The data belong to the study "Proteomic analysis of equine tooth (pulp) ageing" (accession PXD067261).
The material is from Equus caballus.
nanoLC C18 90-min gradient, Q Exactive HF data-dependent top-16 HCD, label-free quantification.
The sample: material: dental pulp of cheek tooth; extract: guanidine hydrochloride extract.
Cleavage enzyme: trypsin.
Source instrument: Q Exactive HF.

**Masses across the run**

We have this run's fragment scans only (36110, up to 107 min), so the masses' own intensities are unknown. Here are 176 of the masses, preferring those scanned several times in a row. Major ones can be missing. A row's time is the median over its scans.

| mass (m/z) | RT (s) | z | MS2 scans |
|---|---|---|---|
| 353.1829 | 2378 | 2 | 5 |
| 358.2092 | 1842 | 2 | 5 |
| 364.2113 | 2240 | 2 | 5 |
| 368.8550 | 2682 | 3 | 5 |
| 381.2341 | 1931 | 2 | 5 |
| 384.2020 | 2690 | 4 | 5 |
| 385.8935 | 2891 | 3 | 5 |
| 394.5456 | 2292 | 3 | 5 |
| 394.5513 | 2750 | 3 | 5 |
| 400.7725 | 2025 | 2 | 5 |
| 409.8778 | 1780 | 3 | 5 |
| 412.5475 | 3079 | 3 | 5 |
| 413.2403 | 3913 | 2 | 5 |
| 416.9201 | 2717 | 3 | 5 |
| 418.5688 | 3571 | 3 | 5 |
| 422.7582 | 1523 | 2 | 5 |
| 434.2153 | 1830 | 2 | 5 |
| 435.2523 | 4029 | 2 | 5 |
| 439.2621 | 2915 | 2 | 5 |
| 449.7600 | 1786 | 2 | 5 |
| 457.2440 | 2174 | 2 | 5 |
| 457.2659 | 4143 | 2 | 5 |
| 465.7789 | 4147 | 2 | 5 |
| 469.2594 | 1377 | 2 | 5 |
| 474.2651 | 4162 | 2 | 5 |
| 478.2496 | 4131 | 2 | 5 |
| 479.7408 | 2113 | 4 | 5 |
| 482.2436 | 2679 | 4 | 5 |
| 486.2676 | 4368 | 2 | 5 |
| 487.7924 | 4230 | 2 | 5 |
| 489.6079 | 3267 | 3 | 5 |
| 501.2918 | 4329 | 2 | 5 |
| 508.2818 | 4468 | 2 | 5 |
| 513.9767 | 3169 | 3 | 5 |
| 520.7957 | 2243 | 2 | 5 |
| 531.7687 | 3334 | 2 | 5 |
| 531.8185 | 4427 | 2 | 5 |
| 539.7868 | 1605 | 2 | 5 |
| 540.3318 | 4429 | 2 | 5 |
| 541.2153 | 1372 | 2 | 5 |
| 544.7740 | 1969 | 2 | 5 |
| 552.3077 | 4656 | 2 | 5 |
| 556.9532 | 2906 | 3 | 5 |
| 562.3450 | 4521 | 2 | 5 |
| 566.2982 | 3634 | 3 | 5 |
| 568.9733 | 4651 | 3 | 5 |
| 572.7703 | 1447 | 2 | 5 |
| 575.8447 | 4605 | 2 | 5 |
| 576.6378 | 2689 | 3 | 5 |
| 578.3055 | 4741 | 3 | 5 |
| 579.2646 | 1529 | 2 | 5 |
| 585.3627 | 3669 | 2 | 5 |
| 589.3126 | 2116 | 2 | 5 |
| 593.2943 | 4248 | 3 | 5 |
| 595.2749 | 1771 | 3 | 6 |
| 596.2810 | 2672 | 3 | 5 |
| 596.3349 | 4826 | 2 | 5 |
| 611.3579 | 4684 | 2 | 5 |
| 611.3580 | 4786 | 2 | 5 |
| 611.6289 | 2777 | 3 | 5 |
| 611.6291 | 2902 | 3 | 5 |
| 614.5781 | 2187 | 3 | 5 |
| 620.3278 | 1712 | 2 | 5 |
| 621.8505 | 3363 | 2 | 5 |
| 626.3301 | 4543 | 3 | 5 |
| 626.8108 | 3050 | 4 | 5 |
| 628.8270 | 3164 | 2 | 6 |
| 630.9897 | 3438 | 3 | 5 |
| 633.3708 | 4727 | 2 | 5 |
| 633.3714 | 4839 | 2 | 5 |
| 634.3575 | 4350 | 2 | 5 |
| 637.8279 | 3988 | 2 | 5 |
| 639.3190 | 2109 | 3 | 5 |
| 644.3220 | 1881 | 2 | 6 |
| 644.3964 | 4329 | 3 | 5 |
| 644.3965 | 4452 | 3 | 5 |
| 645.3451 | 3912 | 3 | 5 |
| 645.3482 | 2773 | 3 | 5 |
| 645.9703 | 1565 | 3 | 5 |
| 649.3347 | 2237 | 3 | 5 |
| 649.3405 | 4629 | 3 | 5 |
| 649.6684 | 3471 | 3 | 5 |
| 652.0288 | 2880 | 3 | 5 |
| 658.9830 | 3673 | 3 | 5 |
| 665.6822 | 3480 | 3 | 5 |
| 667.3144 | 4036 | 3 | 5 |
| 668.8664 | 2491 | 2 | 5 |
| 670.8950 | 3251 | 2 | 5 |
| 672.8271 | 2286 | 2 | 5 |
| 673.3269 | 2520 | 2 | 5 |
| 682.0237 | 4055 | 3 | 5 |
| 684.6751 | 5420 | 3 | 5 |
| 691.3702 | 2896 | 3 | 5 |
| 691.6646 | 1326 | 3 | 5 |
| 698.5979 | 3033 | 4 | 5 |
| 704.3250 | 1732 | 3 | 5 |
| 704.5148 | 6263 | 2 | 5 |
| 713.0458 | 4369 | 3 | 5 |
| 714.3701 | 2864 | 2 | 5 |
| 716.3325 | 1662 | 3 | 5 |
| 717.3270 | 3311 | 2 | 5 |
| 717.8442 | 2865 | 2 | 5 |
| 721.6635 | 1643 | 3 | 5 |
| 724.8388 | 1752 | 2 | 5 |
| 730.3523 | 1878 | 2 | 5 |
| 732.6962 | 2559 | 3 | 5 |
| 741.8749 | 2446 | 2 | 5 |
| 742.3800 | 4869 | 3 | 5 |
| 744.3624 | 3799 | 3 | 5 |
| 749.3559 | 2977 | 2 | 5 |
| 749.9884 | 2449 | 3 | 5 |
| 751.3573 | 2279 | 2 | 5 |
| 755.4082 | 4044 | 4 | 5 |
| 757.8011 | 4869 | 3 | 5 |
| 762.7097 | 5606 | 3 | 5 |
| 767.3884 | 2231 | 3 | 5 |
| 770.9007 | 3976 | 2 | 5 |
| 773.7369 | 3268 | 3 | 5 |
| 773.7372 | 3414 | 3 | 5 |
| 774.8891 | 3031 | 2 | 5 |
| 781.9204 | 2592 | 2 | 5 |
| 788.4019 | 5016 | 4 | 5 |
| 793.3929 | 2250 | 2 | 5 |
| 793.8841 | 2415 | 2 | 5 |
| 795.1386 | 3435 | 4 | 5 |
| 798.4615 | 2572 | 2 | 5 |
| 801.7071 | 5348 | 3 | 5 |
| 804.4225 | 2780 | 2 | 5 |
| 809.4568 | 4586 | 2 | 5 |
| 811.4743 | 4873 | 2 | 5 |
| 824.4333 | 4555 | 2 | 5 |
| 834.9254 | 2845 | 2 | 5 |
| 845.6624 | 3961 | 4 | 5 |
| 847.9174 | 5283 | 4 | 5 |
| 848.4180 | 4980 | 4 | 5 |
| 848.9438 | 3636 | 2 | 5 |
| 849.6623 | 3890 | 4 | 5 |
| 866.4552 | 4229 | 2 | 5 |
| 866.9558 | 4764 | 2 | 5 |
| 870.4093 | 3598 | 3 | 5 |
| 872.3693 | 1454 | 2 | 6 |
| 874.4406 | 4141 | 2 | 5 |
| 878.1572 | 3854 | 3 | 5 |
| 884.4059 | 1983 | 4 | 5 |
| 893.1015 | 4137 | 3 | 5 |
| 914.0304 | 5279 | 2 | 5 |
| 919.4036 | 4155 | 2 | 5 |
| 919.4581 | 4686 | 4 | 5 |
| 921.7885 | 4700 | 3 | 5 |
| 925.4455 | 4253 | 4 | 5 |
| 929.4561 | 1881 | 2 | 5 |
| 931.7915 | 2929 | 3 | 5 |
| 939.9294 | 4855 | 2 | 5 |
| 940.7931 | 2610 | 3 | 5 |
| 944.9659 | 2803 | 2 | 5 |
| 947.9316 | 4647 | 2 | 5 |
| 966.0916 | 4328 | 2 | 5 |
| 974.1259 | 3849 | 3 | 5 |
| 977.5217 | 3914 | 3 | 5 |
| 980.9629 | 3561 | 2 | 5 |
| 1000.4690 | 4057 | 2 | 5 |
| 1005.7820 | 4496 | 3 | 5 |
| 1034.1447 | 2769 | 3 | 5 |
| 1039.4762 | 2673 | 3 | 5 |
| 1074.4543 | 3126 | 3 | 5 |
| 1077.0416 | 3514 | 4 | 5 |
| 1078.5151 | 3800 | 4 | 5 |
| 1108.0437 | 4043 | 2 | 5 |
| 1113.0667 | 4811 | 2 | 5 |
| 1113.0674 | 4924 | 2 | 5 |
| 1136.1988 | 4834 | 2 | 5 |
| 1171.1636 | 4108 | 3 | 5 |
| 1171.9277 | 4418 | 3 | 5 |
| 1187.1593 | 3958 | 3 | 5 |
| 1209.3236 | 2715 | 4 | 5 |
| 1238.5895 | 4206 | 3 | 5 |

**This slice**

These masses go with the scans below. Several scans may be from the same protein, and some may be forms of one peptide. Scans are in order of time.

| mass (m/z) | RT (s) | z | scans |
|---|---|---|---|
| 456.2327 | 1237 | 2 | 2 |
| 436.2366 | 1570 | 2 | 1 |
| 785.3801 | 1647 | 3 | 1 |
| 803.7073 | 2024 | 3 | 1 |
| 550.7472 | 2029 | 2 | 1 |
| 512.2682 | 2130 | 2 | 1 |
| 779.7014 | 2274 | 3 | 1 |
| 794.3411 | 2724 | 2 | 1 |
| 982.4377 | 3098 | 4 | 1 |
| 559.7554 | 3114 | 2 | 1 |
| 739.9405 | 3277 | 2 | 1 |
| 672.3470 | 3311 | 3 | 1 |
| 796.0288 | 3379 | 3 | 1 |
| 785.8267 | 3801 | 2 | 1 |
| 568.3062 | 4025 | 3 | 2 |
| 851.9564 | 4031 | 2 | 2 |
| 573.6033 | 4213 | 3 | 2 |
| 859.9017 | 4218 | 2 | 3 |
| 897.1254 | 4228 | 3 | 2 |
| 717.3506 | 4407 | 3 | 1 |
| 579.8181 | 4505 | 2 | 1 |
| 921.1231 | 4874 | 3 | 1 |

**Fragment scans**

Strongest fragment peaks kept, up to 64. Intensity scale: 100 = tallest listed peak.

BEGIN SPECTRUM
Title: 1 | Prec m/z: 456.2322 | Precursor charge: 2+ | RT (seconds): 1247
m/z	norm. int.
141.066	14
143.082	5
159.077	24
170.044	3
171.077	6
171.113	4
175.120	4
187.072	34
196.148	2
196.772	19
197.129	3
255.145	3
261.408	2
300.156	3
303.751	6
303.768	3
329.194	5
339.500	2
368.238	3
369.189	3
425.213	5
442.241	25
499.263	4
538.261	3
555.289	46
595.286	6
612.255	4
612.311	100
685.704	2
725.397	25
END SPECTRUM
Ions assigned: 143.082 -> int(GP(+15.99)-CO); 159.077 -> a2; 171.077 -> int(GP(+15.99)); 171.113 -> int(IG); 175.120 -> y1; 187.072 -> b2; 255.145 -> y2-NH3; 300.156 -> b3; 329.194 -> y3; 425.213 -> y4-NH3; 442.241 -> y4; 538.261 -> y5-NH3; 555.289 -> y5; 595.286 -> y6-NH3; 612.311 -> y6; 725.397 -> y7
Potential peptides:
#1 GEIGP(+15.99)P(+15.99)GPR (moderate)
Protein: Collagen type V alpha 1 chain (COL5A1, A0A5F5PRZ7), if the peptide is right

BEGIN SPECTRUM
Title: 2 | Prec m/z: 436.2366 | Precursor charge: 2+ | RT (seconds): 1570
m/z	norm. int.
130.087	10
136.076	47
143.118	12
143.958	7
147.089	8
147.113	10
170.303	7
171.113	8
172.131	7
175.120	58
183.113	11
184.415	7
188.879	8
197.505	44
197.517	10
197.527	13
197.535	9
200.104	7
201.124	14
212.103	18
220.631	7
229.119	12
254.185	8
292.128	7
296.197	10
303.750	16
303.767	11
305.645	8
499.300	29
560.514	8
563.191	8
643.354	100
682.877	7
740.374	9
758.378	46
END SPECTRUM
Ions assigned: 175.120 -> y1; 201.124 -> a2; 212.103 -> int(PN); 229.119 -> b2; 499.300 -> y4; 643.354 -> y6; 740.374 -> y7-H2O; 758.378 -> y7
Potential peptides:
#1 IDGSPNLR (strong)
Protein: Sodium/potassium-transporting ATPase subunit beta-3 (ATP1B3, A0A9L0T1L3)

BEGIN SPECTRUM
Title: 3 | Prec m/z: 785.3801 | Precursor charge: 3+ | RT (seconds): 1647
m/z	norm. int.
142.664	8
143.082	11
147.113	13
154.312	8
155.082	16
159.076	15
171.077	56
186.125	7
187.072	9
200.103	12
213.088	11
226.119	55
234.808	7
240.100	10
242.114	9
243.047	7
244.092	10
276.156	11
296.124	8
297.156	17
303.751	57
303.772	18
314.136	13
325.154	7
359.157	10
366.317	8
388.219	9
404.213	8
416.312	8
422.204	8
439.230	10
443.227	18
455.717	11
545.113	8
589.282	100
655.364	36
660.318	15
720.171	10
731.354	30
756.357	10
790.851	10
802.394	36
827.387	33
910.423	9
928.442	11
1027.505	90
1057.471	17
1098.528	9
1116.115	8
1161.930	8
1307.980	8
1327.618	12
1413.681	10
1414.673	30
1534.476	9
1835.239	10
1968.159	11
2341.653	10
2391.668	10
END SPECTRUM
Ions assigned: 143.082 -> int(AA); 147.113 -> y1; 159.076 -> int(GE-CO); 186.125 -> b2; 187.072 -> int(GE); 200.103 -> int(QA); 213.088 -> int(PD); 226.119 -> int(PQ); 244.092 -> int(GEG); 276.156 -> y2; 296.124 -> int(PDT-H2O); 297.156 -> b3-H2O; 314.136 -> int(PDT); 359.157 -> int(TEQ); 439.230 -> int(PQAAA); 443.227 -> b5; 455.717 -> b10-H2O(2+); 589.282 -> y5; 660.318 -> y6; 731.354 -> y7; 756.357 -> b8; 802.394 -> y8; 827.387 -> b9; 910.423 -> b10-H2O; 928.442 -> b10; 1027.505 -> y10; 1057.471 -> b11; 1098.528 -> y11; 1327.618 -> b14
Potential peptides:
#1 KGEGAPDTATEQAAPQAAAPSEEK (very strong)
Protein: Neuromodulin (GAP43, A0A5F5PTB2)

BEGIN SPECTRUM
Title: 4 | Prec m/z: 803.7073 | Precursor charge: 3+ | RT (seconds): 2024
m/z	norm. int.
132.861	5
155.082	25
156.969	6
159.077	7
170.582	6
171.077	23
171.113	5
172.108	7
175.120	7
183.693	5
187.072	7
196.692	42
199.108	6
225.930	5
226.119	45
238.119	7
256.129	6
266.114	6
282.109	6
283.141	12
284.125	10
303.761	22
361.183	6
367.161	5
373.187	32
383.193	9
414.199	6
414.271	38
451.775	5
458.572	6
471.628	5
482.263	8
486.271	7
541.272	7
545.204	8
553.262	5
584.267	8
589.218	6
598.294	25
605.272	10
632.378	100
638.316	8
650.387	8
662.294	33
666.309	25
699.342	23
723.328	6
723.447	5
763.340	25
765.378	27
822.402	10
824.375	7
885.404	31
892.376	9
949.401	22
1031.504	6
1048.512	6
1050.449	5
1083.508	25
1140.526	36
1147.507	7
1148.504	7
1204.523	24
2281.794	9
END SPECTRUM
Ions assigned: 159.077 -> b2; 175.120 -> y1; 238.119 -> b3-H2O; 256.129 -> b3; 361.183 -> y3; 541.272 -> y5-CH4SO; 598.294 -> y6-CH4SO; 605.272 -> y5; 662.294 -> y6; 699.342 -> y7-CH4SO; 723.328 -> y14(2+); 763.340 -> y7; 885.404 -> y9-CH4SO; 892.376 -> y8; 949.401 -> y9; 1050.449 -> y10; 1083.508 -> y11-CH4SO; 1140.526 -> y12-CH4SO; 1147.507 -> y11; 1148.504 -> y11 M+1; 1204.523 -> y12
Potential peptides:
#1 TGPP(+15.99)GP(+15.99)P(+15.99)GVVGP(+15.99)QGPTGETGPM(+15.99)GER (weak)
#2 TGPP(+15.99)GP(+15.99)P(+15.99)GVVGP(+15.99)QGPTGETGP(+15.99)MGER (very weak)
#3 TGP(+15.99)P(+15.99)GP(+15.99)P(+15.99)GVVGPQGPTGETGPM(+15.99)GER (very weak)
Too few site-determining ions to place the modification firmly.
Protein: Collagen type V alpha 1 chain (COL5A1, A0A5F5PRZ7), if the peptide is right

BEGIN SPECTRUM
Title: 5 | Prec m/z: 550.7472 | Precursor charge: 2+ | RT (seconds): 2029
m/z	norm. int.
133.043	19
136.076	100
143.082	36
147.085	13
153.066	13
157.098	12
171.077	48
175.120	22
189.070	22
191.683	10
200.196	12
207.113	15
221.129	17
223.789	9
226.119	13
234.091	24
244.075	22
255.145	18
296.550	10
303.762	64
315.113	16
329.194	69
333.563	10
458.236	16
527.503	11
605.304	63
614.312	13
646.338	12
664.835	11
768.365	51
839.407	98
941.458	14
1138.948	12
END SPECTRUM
Ions assigned: 133.043 -> a1; 136.076 -> imm Y; 175.120 -> y1; 234.091 -> a2; 244.075 -> b2-H2O; 255.145 -> y2-NH3; 315.113 -> b3-H2O; 329.194 -> y3; 458.236 -> y4; 605.304 -> y5; 768.365 -> y6; 839.407 -> y7
Potential peptides:
#1 C(+57.02)TAYFEGPR (very strong)
Protein: Prolow-density lipoprotein receptor-related protein 1 (LRP1, F6PMY4)

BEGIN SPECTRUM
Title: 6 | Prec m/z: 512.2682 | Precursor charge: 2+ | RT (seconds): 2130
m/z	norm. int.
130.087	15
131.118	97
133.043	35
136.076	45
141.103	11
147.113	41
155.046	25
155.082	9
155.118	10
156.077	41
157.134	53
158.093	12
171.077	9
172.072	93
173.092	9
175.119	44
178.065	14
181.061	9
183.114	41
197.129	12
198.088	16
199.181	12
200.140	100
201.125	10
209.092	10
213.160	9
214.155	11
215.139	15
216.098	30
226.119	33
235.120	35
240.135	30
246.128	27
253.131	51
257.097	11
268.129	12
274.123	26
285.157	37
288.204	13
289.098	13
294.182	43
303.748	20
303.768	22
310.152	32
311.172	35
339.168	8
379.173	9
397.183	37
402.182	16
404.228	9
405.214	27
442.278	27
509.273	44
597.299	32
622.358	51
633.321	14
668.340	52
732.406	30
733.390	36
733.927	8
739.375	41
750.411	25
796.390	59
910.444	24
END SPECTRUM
Ions assigned: 130.087 -> y1-NH3; 133.043 -> imm C(cam); 147.113 -> y1; 246.128 -> a2; 274.123 -> b2; 294.182 -> y2; 402.182 -> b3; 404.228 -> y3-H2O; 405.214 -> y3-NH3; 509.273 -> y4; 622.358 -> y5; 732.406 -> y6-H2O; 733.390 -> y6-NH3; 750.411 -> y6; 910.444 -> y7
Potential peptides:
#1 LC(+57.02)QLSQFK (very strong)
Protein: ADAMTS like 1 (ADAMTSL1, A0A3Q2GZS4)

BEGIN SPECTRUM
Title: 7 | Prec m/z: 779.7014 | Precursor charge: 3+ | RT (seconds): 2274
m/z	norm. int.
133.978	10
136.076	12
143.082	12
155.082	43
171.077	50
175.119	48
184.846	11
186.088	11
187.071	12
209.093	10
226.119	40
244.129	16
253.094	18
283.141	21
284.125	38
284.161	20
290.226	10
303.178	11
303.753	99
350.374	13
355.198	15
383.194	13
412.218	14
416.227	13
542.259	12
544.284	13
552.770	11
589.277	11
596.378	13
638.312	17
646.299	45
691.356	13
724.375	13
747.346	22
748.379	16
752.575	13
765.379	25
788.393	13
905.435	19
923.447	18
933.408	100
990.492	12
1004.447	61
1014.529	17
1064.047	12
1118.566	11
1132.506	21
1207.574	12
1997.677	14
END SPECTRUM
Ions assigned: 175.119 -> y1; 244.129 -> a3; 283.141 -> int(GPQ); 284.125 -> int(GP(+15.99)P(+15.99)); 383.194 -> int(P(+15.99)P(+15.99)GV); 589.277 -> y5; 646.299 -> y6; 747.346 -> y7; 905.435 -> b10-H2O; 923.447 -> b10; 933.408 -> y9; 1004.447 -> y10; 1132.506 -> y12
Potential peptides:
#1 TGP(+15.99)P(+15.99)GP(+15.99)P(+15.99)GVVGPQGAAGETGPMGER (very weak)
Protein: a variant or close relative of Collagen type V alpha 1 chain (COL5A1, A0A5F5PRZ7), if the peptide is right

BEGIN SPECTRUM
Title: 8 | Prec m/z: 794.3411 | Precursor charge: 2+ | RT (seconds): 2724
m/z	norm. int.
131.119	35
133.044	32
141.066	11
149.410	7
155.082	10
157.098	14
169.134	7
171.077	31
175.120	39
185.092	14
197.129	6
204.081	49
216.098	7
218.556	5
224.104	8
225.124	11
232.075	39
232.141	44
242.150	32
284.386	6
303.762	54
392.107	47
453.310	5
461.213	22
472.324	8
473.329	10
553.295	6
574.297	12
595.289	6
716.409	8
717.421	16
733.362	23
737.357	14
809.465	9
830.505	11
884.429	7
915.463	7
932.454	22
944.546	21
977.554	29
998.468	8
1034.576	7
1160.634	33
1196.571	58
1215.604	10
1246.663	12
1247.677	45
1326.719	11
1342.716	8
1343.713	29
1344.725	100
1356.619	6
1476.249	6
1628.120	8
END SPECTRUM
Ions assigned: 133.044 -> a1; 175.120 -> y1; 204.081 -> a2; 232.075 -> b2; 232.141 -> y2; 392.107 -> b3; 461.213 -> y5; 574.297 -> y6; 737.357 -> y7; 884.429 -> y8; 998.468 -> y9; 1196.571 -> y11; 1356.619 -> y12
Potential peptides:
#1 C(+57.02)AC(+57.02)PTNFYLGGDGR (very strong)
Protein: Prolow-density lipoprotein receptor-related protein 1 (LRP1, F6PMY4)

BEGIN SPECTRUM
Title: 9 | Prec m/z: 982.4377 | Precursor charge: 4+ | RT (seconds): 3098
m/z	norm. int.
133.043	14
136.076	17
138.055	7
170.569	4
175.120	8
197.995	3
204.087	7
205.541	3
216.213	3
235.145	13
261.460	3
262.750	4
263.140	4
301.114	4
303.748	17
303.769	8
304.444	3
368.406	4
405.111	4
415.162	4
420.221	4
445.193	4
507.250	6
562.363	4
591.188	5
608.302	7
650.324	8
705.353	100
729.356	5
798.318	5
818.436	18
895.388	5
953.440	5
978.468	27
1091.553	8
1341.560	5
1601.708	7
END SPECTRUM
Ions assigned: 133.043 -> imm C(cam); 136.076 -> imm Y; 175.120 -> y1; 235.145 -> a2; 263.140 -> b2; 301.114 -> int(NGE); 420.221 -> y4; 445.193 -> int(DESI); 507.250 -> y5; 608.302 -> y6; 705.353 -> y7; 818.436 -> y8; 978.468 -> y9; 1091.553 -> y10; 1601.708 -> b14
Potential peptides:
#1 VYDESIQLDHEGTNPC(+57.02)SVNNGEC(+57.02)SQLC(+57.02)LPTSGSTR selected as M+2 (moderate)
#2 VYDESIQLDHEGTNPC(+57.02)SVNN(+0.98)GEC(+57.02)SQLC(+57.02)LPTSGSTR selected as M+1 (very weak)
A deamidated peptide is hard to tell from a heavier isotope of the unmodified one.
Protein: Prolow-density lipoprotein receptor-related protein 1 (LRP1, F6PMY4)

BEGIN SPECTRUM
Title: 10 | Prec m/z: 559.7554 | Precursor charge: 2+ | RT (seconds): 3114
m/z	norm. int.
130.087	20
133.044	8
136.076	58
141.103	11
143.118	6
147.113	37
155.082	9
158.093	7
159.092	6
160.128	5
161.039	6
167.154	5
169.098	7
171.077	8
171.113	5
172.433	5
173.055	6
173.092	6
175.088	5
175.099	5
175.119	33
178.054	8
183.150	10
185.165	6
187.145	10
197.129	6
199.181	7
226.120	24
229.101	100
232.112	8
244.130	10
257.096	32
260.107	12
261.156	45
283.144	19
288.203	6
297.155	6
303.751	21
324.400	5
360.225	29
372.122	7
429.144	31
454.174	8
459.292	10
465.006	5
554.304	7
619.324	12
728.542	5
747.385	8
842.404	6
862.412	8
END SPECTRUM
Ions assigned: 130.087 -> y1-NH3; 133.044 -> imm C(cam); 147.113 -> y1; 173.055 -> int(DG); 229.101 -> a2; 232.112 -> int(C(+57.02)V-CO); 244.130 -> y2-NH3; 257.096 -> b2; 260.107 -> int(C(+57.02)V); 261.156 -> y2; 360.225 -> y3; 372.122 -> b3; 429.144 -> b4; 459.292 -> y4; 619.324 -> y5; 747.385 -> y7; 862.412 -> y8
Potential peptides:
#1 C(+39.99)LDGAC(+57.02)VVNK (moderate)
Protein: Prolow-density lipoprotein receptor-related protein 1 (LRP1, F6PMY4), if the peptide is right

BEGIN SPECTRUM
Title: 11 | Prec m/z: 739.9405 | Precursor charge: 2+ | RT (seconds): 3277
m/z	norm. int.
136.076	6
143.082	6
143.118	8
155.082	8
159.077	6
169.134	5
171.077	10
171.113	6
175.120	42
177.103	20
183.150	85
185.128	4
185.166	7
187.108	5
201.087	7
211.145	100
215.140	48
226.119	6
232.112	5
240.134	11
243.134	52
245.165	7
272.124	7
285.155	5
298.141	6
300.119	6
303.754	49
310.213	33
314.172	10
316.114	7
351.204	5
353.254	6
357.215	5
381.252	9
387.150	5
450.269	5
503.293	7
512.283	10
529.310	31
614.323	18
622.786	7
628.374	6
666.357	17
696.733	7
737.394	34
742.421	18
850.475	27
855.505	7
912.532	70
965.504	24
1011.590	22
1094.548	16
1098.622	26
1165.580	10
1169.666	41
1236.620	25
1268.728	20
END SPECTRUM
Ions assigned: 143.118 -> int(VA-CO); 159.077 -> int(AS); 171.113 -> int(VA); 175.120 -> y1; 183.150 -> a2; 187.108 -> int(SV); 211.145 -> b2; 285.155 -> int(GLN); 310.213 -> b3; 353.254 -> a4; 357.215 -> int(VASV); 381.252 -> b4; 450.269 -> b5-H2O; 512.283 -> y5-NH3; 529.310 -> y5; 628.374 -> y6; 742.421 -> y7; 855.505 -> y8; 912.532 -> y9; 1011.590 -> y10; 1098.622 -> y11; 1169.666 -> y12; 1268.728 -> y13
Potential peptides:
#1 PLVASVGLNVPASVR (very strong)
Protein: Cytochrome b-c1 complex subunit Rieske, mitochondrial (UQCRFS1, F6QGE9)

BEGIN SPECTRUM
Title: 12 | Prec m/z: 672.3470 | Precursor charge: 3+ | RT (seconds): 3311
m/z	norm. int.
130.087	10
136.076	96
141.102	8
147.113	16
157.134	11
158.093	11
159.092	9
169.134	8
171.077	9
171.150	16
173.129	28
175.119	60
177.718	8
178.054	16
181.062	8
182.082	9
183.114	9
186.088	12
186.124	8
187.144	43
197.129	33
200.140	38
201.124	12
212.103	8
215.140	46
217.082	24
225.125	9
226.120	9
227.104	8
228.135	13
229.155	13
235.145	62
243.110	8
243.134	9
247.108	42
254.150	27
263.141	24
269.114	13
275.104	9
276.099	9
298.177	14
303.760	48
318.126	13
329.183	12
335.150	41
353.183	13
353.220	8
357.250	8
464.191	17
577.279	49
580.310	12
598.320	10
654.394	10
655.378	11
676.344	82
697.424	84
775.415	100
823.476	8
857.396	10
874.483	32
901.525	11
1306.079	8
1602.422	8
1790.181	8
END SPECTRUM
Ions assigned: 158.093 -> y1-NH3; 175.119 -> y1; 215.140 -> a2; 225.125 -> b2-H2O; 243.134 -> b2; 318.126 -> y2-NH3; 335.150 -> y2; 353.183 -> b3-H2O; 464.191 -> y3; 577.279 -> y4; 580.310 -> b5-H2O; 598.320 -> b5; 676.344 -> y5; 775.415 -> y6; 874.483 -> y7
Potential peptides:
#1 ELQNIAASEGQVVVLEC(+57.02)R (very strong)
Protein: Palladin (PALLD, A0A3Q2HKA8)

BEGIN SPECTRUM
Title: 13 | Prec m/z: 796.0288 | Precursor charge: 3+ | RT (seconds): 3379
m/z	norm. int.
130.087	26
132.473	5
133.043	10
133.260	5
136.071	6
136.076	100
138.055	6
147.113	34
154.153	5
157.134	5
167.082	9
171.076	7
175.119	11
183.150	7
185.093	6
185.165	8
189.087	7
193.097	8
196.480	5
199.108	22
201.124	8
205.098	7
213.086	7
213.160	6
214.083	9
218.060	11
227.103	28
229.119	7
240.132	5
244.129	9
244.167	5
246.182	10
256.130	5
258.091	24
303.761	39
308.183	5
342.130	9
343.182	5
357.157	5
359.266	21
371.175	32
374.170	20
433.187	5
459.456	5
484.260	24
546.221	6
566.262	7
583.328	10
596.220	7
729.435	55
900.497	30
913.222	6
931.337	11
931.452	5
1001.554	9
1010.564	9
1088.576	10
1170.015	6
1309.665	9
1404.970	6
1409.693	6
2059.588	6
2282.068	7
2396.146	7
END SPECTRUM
Ions assigned: 130.087 -> y1-NH3; 133.043 -> imm C(cam); 136.076 -> imm Y; 147.113 -> y1; 218.060 -> b2; 244.129 -> int(SGV); 246.182 -> y2; 308.183 -> y5-NH3(2+); 342.130 -> int(EDP); 359.266 -> y3; 371.175 -> int(PC(+57.02)I); 374.170 -> int(PEF); 484.260 -> int(PC(+57.02)IL); 583.328 -> int(PC(+57.02)ILV); 729.435 -> y6; 900.497 -> y8; 931.337 -> b9; 1001.554 -> y9; 1088.576 -> y10
Potential peptides:
#1 GC(+57.02)SGVEDPEFGYSTGNPC(+57.02)ILVK (strong)
Protein: Sodium/potassium-transporting ATPase subunit beta-3 (ATP1B3, A0A9L0T1L3)

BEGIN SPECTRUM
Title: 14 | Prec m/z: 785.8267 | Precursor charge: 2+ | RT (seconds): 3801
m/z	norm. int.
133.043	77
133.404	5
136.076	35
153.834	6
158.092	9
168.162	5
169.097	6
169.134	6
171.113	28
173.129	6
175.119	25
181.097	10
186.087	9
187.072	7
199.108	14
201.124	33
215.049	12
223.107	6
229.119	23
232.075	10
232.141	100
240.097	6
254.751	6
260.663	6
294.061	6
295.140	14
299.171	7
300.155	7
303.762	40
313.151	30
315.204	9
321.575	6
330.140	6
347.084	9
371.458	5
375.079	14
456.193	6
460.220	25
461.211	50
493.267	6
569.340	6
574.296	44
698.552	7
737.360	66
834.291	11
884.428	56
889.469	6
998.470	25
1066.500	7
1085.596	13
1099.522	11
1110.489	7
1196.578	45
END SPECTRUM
Against scan 8, the neutral mass is about 17.03 Da lighter. The peaks in common include that scan's y1, y2, y5, y6, y7, y8, y9 and y11. Moved by the same mass: that scan's b2 to 215.049, b3 to 375.079.
Ions assigned: 133.043 -> imm C(cam); 136.076 -> imm Y; 158.092 -> y1-NH3; 171.113 -> int(LG); 175.119 -> y1; 181.097 -> int(PT-H2O); 199.108 -> int(PT); 215.049 -> b2; 232.075 -> int(AC(+57.02)); 232.141 -> y2; 295.140 -> int(PTN-H2O); 313.151 -> int(PTN); 330.140 -> y3-NH3; 347.084 -> a3; 375.079 -> b3; 460.220 -> int(PTNF); 461.211 -> y5; 574.296 -> y6; 737.360 -> y7; 834.291 -> b7; 884.428 -> y8; 998.470 -> y9; 1099.522 -> y10; 1196.578 -> y11
Potential peptides:
#1 C(+39.99)AC(+57.02)PTNFYLGGDGR (moderate)
Protein: Prolow-density lipoprotein receptor-related protein 1 (LRP1, F6PMY4), if the peptide is right

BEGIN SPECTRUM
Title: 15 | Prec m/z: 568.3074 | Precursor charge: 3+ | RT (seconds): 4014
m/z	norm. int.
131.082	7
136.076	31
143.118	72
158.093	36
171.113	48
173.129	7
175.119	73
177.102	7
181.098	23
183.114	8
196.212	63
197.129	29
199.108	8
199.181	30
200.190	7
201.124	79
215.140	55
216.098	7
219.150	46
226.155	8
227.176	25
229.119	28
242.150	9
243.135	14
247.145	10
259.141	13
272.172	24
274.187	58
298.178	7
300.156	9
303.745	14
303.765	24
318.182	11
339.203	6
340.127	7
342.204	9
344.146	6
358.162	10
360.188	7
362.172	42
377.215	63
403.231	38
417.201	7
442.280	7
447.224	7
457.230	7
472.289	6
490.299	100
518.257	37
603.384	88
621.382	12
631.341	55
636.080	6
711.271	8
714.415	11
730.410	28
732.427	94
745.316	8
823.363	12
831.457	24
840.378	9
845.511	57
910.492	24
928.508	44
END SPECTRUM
Ions assigned: 131.082 -> a2; 158.093 -> y1-NH3; 175.119 -> y1; 216.098 -> b3; 259.141 -> y2-NH3; 360.188 -> y3-NH3; 377.215 -> y3; 472.289 -> y4-H2O; 490.299 -> y4; 603.384 -> y5; 714.415 -> y6-H2O; 732.427 -> y6; 745.316 -> b8; 840.378 -> b9-H2O; 845.511 -> y7
Potential peptides:
#1 GTGTNENALIEILTTR (very strong)
Protein: Annexin (ANXA3, A0A9L0RNG0)
Another precursor seems to contribute: AVFVDLEPTVIDEVR, charge 3, m/z 567.98; its peaks: 171.113 -> b2; 274.187 -> y2; 318.182 -> b3; 403.231 -> y3; 518.257 -> y4; 631.341 -> y5; 730.410 -> y6; 831.457 -> y7; 928.508 -> y8

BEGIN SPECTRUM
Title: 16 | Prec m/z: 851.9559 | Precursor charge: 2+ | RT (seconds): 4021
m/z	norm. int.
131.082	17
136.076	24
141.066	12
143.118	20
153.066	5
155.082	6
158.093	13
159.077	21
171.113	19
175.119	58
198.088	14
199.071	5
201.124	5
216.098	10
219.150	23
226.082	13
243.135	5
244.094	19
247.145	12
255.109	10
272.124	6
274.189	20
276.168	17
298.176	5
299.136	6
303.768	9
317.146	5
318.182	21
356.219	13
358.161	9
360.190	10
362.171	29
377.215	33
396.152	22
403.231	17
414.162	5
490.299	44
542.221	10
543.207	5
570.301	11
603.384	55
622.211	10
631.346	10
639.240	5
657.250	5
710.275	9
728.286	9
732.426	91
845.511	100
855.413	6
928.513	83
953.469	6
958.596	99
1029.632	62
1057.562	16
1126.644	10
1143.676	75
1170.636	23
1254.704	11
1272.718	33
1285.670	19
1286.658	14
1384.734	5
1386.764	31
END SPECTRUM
Same neutral mass as scan 15, in a different charge state and at about the same time. Recurring here: that scan's b3, y1, y3, y4, y5, y6 and y7.
Ions assigned: 131.082 -> a2; 141.066 -> b2-H2O; 158.093 -> y1-NH3; 159.077 -> b2; 175.119 -> y1; 198.088 -> b3-H2O; 216.098 -> b3; 226.082 -> int(NE-H2O); 243.135 -> int(IE); 244.094 -> int(NE); 276.168 -> y2; 299.136 -> b4-H2O; 317.146 -> b4; 356.219 -> int(LIE); 360.190 -> y3-NH3; 377.215 -> y3; 414.162 -> b5-NH3; 490.299 -> y4; 542.221 -> b6-H2O; 543.207 -> b6-NH3; 603.384 -> y5; 657.250 -> b7-NH3; 728.286 -> b8-NH3; 732.426 -> y6; 845.511 -> y7; 953.469 -> b10-H2O; 958.596 -> y8; 1029.632 -> y9; 1126.644 -> y10-NH3; 1143.676 -> y10; 1254.704 -> y11-H2O; 1272.718 -> y11; 1386.764 -> y12
Potential peptides:
#1 GTGTNENALIEILTTR (very strong)
Protein: Annexin (ANXA3, A0A9L0RNG0)
Another precursor seems to contribute: AVFVDLEPTVIDEVR, charge 2, m/z 851.46; its peaks: 171.113 -> b2; 274.189 -> y2; 318.182 -> b3; 403.231 -> y3; 631.346 -> y5; 928.513 -> y8; 1057.562 -> y9; 1170.636 -> y10; 1285.670 -> y11; 1384.734 -> y12

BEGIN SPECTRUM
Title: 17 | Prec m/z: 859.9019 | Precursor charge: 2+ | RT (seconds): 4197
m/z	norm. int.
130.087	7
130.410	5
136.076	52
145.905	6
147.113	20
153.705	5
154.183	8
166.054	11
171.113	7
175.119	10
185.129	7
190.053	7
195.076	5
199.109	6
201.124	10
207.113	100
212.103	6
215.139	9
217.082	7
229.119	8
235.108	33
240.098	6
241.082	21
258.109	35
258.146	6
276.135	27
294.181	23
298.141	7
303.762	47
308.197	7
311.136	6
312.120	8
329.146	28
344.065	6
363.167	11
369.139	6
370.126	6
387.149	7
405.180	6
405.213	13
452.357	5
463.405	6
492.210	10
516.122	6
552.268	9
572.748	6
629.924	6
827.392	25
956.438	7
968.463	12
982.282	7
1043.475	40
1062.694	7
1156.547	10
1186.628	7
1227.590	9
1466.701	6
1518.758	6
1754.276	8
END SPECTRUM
Ions assigned: 130.087 -> y1-NH3; 147.113 -> y1; 185.129 -> int(AL); 201.124 -> int(LS); 207.113 -> a2; 217.082 -> int(SE); 235.108 -> b2; 240.098 -> int(QE-H2O); 258.109 -> int(QE); 276.135 -> int(FQ); 294.181 -> y2; 311.136 -> int(QEA-H2O); 329.146 -> int(QEA); 363.167 -> b3; 369.139 -> int(QEE-H2O); 387.149 -> int(QEE); 405.180 -> int(FQE); 405.213 -> y3-H2O; 492.210 -> b4; 552.268 -> y4; 827.392 -> y6; 956.438 -> y7; 1043.475 -> y8; 1156.547 -> y9; 1227.590 -> y10
Potential peptides:
#1 SFQEALSEFQEEFK (very strong)
Protein: Tetraspanin (TSPAN8, H9H043)

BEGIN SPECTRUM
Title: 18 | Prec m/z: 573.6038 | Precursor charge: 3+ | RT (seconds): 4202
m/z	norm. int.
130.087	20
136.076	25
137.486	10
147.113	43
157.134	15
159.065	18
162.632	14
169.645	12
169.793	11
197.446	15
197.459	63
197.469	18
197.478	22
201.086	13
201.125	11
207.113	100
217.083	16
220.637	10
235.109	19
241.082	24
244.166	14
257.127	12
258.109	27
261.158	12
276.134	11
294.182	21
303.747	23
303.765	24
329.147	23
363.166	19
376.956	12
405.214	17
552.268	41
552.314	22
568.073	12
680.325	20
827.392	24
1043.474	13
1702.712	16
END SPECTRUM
The same neutral mass as scan 17, in a different charge state and at about the same time. The peaks in common include that scan's b2, b3, y1, y2, y4, y6 and y8.
Ions assigned: 130.087 -> y1-NH3; 147.113 -> y1; 207.113 -> a2; 235.109 -> b2; 294.182 -> y2; 329.147 -> int(QEA); 363.166 -> b3; 405.214 -> y3-H2O; 552.268 -> y4; 680.325 -> y5; 827.392 -> y6; 1043.474 -> y8
Potential peptides:
#1 SFQEALSEFQEEFK (very strong)
Protein: Tetraspanin (TSPAN8, H9H043)

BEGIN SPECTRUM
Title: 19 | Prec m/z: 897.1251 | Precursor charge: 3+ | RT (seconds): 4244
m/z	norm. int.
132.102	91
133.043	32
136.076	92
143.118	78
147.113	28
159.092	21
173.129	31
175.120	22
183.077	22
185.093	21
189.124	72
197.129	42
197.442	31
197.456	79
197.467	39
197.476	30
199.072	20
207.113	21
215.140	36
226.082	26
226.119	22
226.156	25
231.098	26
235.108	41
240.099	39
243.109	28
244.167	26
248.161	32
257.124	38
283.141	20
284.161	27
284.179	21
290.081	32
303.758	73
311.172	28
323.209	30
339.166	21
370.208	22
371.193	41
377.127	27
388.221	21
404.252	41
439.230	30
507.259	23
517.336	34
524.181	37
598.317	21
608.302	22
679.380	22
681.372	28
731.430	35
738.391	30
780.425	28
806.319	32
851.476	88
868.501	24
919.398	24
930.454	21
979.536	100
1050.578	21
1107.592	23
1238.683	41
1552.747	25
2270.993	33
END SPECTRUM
Ions assigned: 132.102 -> y1; 133.043 -> imm C(cam); 189.124 -> y2; 207.113 -> a2; 235.108 -> b2; 370.208 -> y4-H2O; 371.193 -> y4-NH3; 377.127 -> b3-H2O; 388.221 -> y4; 524.181 -> b4; 806.319 -> b8; 919.398 -> b9; 1238.683 -> y13
Potential peptides:
#1 FSC(+57.02)EPAGGLTSLTEPPKGPGFGLQAGL selected as M+1 (strong)
Protein: NADH dehydrogenase [ubiquinone] flavoprotein 2, mitochondrial (NDUFV2, A0A9L0RXB1)

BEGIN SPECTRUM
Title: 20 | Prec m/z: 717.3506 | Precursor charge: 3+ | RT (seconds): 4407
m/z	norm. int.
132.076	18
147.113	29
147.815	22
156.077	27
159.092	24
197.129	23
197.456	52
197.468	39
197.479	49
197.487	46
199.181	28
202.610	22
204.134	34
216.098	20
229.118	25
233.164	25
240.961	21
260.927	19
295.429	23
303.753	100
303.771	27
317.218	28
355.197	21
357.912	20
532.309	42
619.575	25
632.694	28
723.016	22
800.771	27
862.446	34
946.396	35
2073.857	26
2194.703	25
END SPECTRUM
Ions assigned: 147.113 -> y1; 204.134 -> y2; 317.218 -> y3; 532.309 -> y5; 862.446 -> y8; 946.396 -> b9
Potential peptides:
#1 C(+57.02)NLDGSGLEIIDAMQSQLGK selected as M+1 (strong)
Protein: Prolow-density lipoprotein receptor-related protein 1 (LRP1, F6PMY4)

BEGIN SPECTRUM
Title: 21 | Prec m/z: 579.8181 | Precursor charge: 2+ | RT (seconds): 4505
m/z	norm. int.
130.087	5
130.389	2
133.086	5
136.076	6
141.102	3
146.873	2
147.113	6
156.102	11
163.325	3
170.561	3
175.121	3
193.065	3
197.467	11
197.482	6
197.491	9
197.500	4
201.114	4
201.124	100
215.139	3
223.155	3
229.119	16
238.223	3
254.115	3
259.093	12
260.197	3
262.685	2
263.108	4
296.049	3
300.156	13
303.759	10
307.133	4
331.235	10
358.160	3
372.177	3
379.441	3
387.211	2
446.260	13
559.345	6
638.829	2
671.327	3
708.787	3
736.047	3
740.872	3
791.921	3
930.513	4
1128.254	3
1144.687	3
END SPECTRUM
Ions assigned: 130.087 -> y1-NH3; 147.113 -> y1; 201.124 -> a2; 229.119 -> b2; 259.093 -> int(EE); 260.197 -> y2; 300.156 -> int(IDA); 331.235 -> y3; 358.160 -> b3; 372.177 -> int(IEE); 446.260 -> y4; 559.345 -> y5; 930.513 -> y8
Potential peptides:
#1 DIEEIIDALK (very strong)
Protein: NADH dehydrogenase [ubiquinone] flavoprotein 2, mitochondrial (NDUFV2, A0A9L0RXB1)

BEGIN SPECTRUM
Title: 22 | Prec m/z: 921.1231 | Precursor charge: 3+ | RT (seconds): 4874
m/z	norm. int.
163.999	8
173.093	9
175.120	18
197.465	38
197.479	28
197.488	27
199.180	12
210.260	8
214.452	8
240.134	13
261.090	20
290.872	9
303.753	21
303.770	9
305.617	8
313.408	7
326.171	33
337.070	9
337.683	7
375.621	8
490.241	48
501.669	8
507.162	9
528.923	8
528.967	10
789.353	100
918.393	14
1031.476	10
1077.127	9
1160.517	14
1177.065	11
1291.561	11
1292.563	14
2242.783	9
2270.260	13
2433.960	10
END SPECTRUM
Ions assigned: 175.120 -> y1; 199.180 -> a2; 240.134 -> int(PAA); 326.171 -> int(PLD); 490.241 -> y3; 789.353 -> y6; 918.393 -> y7; 1031.476 -> y8; 1160.517 -> y9; 1291.561 -> y10; 1292.563 -> y10 M+1
Potential peptides:
#1 LLPLDTYVESPAAVMELEPSDWER selected as M+1 (strong)
Protein: Fucose mutarotase (FUOM, A0A5F5PJV6)

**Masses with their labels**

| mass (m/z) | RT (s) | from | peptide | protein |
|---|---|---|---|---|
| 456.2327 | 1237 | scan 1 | GEIGP(+15.99)P(+15.99)GPR (uncertain) | COL5A1, if the peptide is right |
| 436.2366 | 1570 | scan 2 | IDGSPNLR | ATP1B3 |
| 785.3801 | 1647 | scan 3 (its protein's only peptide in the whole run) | KGEGAPDTATEQAAPQAAAPSEEK | GAP43 (rests on one peptide) |
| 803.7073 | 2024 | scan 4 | TGPP(+15.99)GP(+15.99)P(+15.99)GVVGP(+15.99)QGPTGETGPM(+15.99)GER (only a guess) | COL5A1, if the peptide is right |
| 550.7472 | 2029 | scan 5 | C(+57.02)TAYFEGPR | LRP1 |
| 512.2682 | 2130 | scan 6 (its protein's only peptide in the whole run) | LC(+57.02)QLSQFK | ADAMTSL1 (rests on one peptide) |
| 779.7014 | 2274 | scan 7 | TGP(+15.99)P(+15.99)GP(+15.99)P(+15.99)GVVGPQGAAGETGPMGER (only a guess) | a variant or close relative of COL5A1, if the peptide is right |
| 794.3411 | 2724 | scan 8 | C(+57.02)AC(+57.02)PTNFYLGGDGR | LRP1 |
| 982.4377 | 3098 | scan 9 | VYDESIQLDHEGTNPC(+57.02)SVNNGEC(+57.02)SQLC(+57.02)LPTSGSTR selected as M+2 (uncertain) | LRP1 |
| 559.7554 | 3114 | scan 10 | C(+39.99)LDGAC(+57.02)VVNK (uncertain) | LRP1, if the peptide is right |
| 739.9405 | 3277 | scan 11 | PLVASVGLNVPASVR | UQCRFS1 |
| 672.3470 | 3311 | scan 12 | ELQNIAASEGQVVVLEC(+57.02)R | PALLD |
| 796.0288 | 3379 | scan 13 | GC(+57.02)SGVEDPEFGYSTGNPC(+57.02)ILVK | ATP1B3 |
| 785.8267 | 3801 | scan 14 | C(+39.99)AC(+57.02)PTNFYLGGDGR (uncertain) | LRP1, if the peptide is right |
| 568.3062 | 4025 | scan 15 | GTGTNENALIEILTTR | ANXA3 |
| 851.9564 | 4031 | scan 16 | GTGTNENALIEILTTR | ANXA3 |
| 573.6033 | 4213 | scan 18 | SFQEALSEFQEEFK | TSPAN8 |
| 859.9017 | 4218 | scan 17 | SFQEALSEFQEEFK | TSPAN8 |
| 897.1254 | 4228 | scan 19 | FSC(+57.02)EPAGGLTSLTEPPKGPGFGLQAGL selected as M+1 | NDUFV2 |
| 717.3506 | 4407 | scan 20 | C(+57.02)NLDGSGLEIIDAMQSQLGK selected as M+1 | LRP1 |
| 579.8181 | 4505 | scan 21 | DIEEIIDALK | NDUFV2 |
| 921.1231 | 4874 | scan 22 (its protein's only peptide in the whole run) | LLPLDTYVESPAAVMELEPSDWER selected as M+1 | FUOM (rests on one peptide) |

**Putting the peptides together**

- Scans 2 and 13: 2 peptides of Sodium/potassium-transporting ATPase subunit beta-3 (ATP1B3, A0A9L0T1L3). These scans cover residues 323-344 and 422-429 of its 449 residues.
- Scans 5, 8, 9 and 20: 4 peptides of Prolow-density lipoprotein receptor-related protein 1 (LRP1, F6PMY4). These scans cover residues 1786-1805, 1852-1886, 3332-3345 and 4347-4355 of its 4561 residues. Scans 10 and 14 may belong here too.
- Scans 19 and 21: 2 peptides of NADH dehydrogenase [ubiquinone] flavoprotein 2, mitochondrial (NDUFV2, A0A9L0RXB1). These scans cover residues 215-224 and 238-264 of its 264 residues.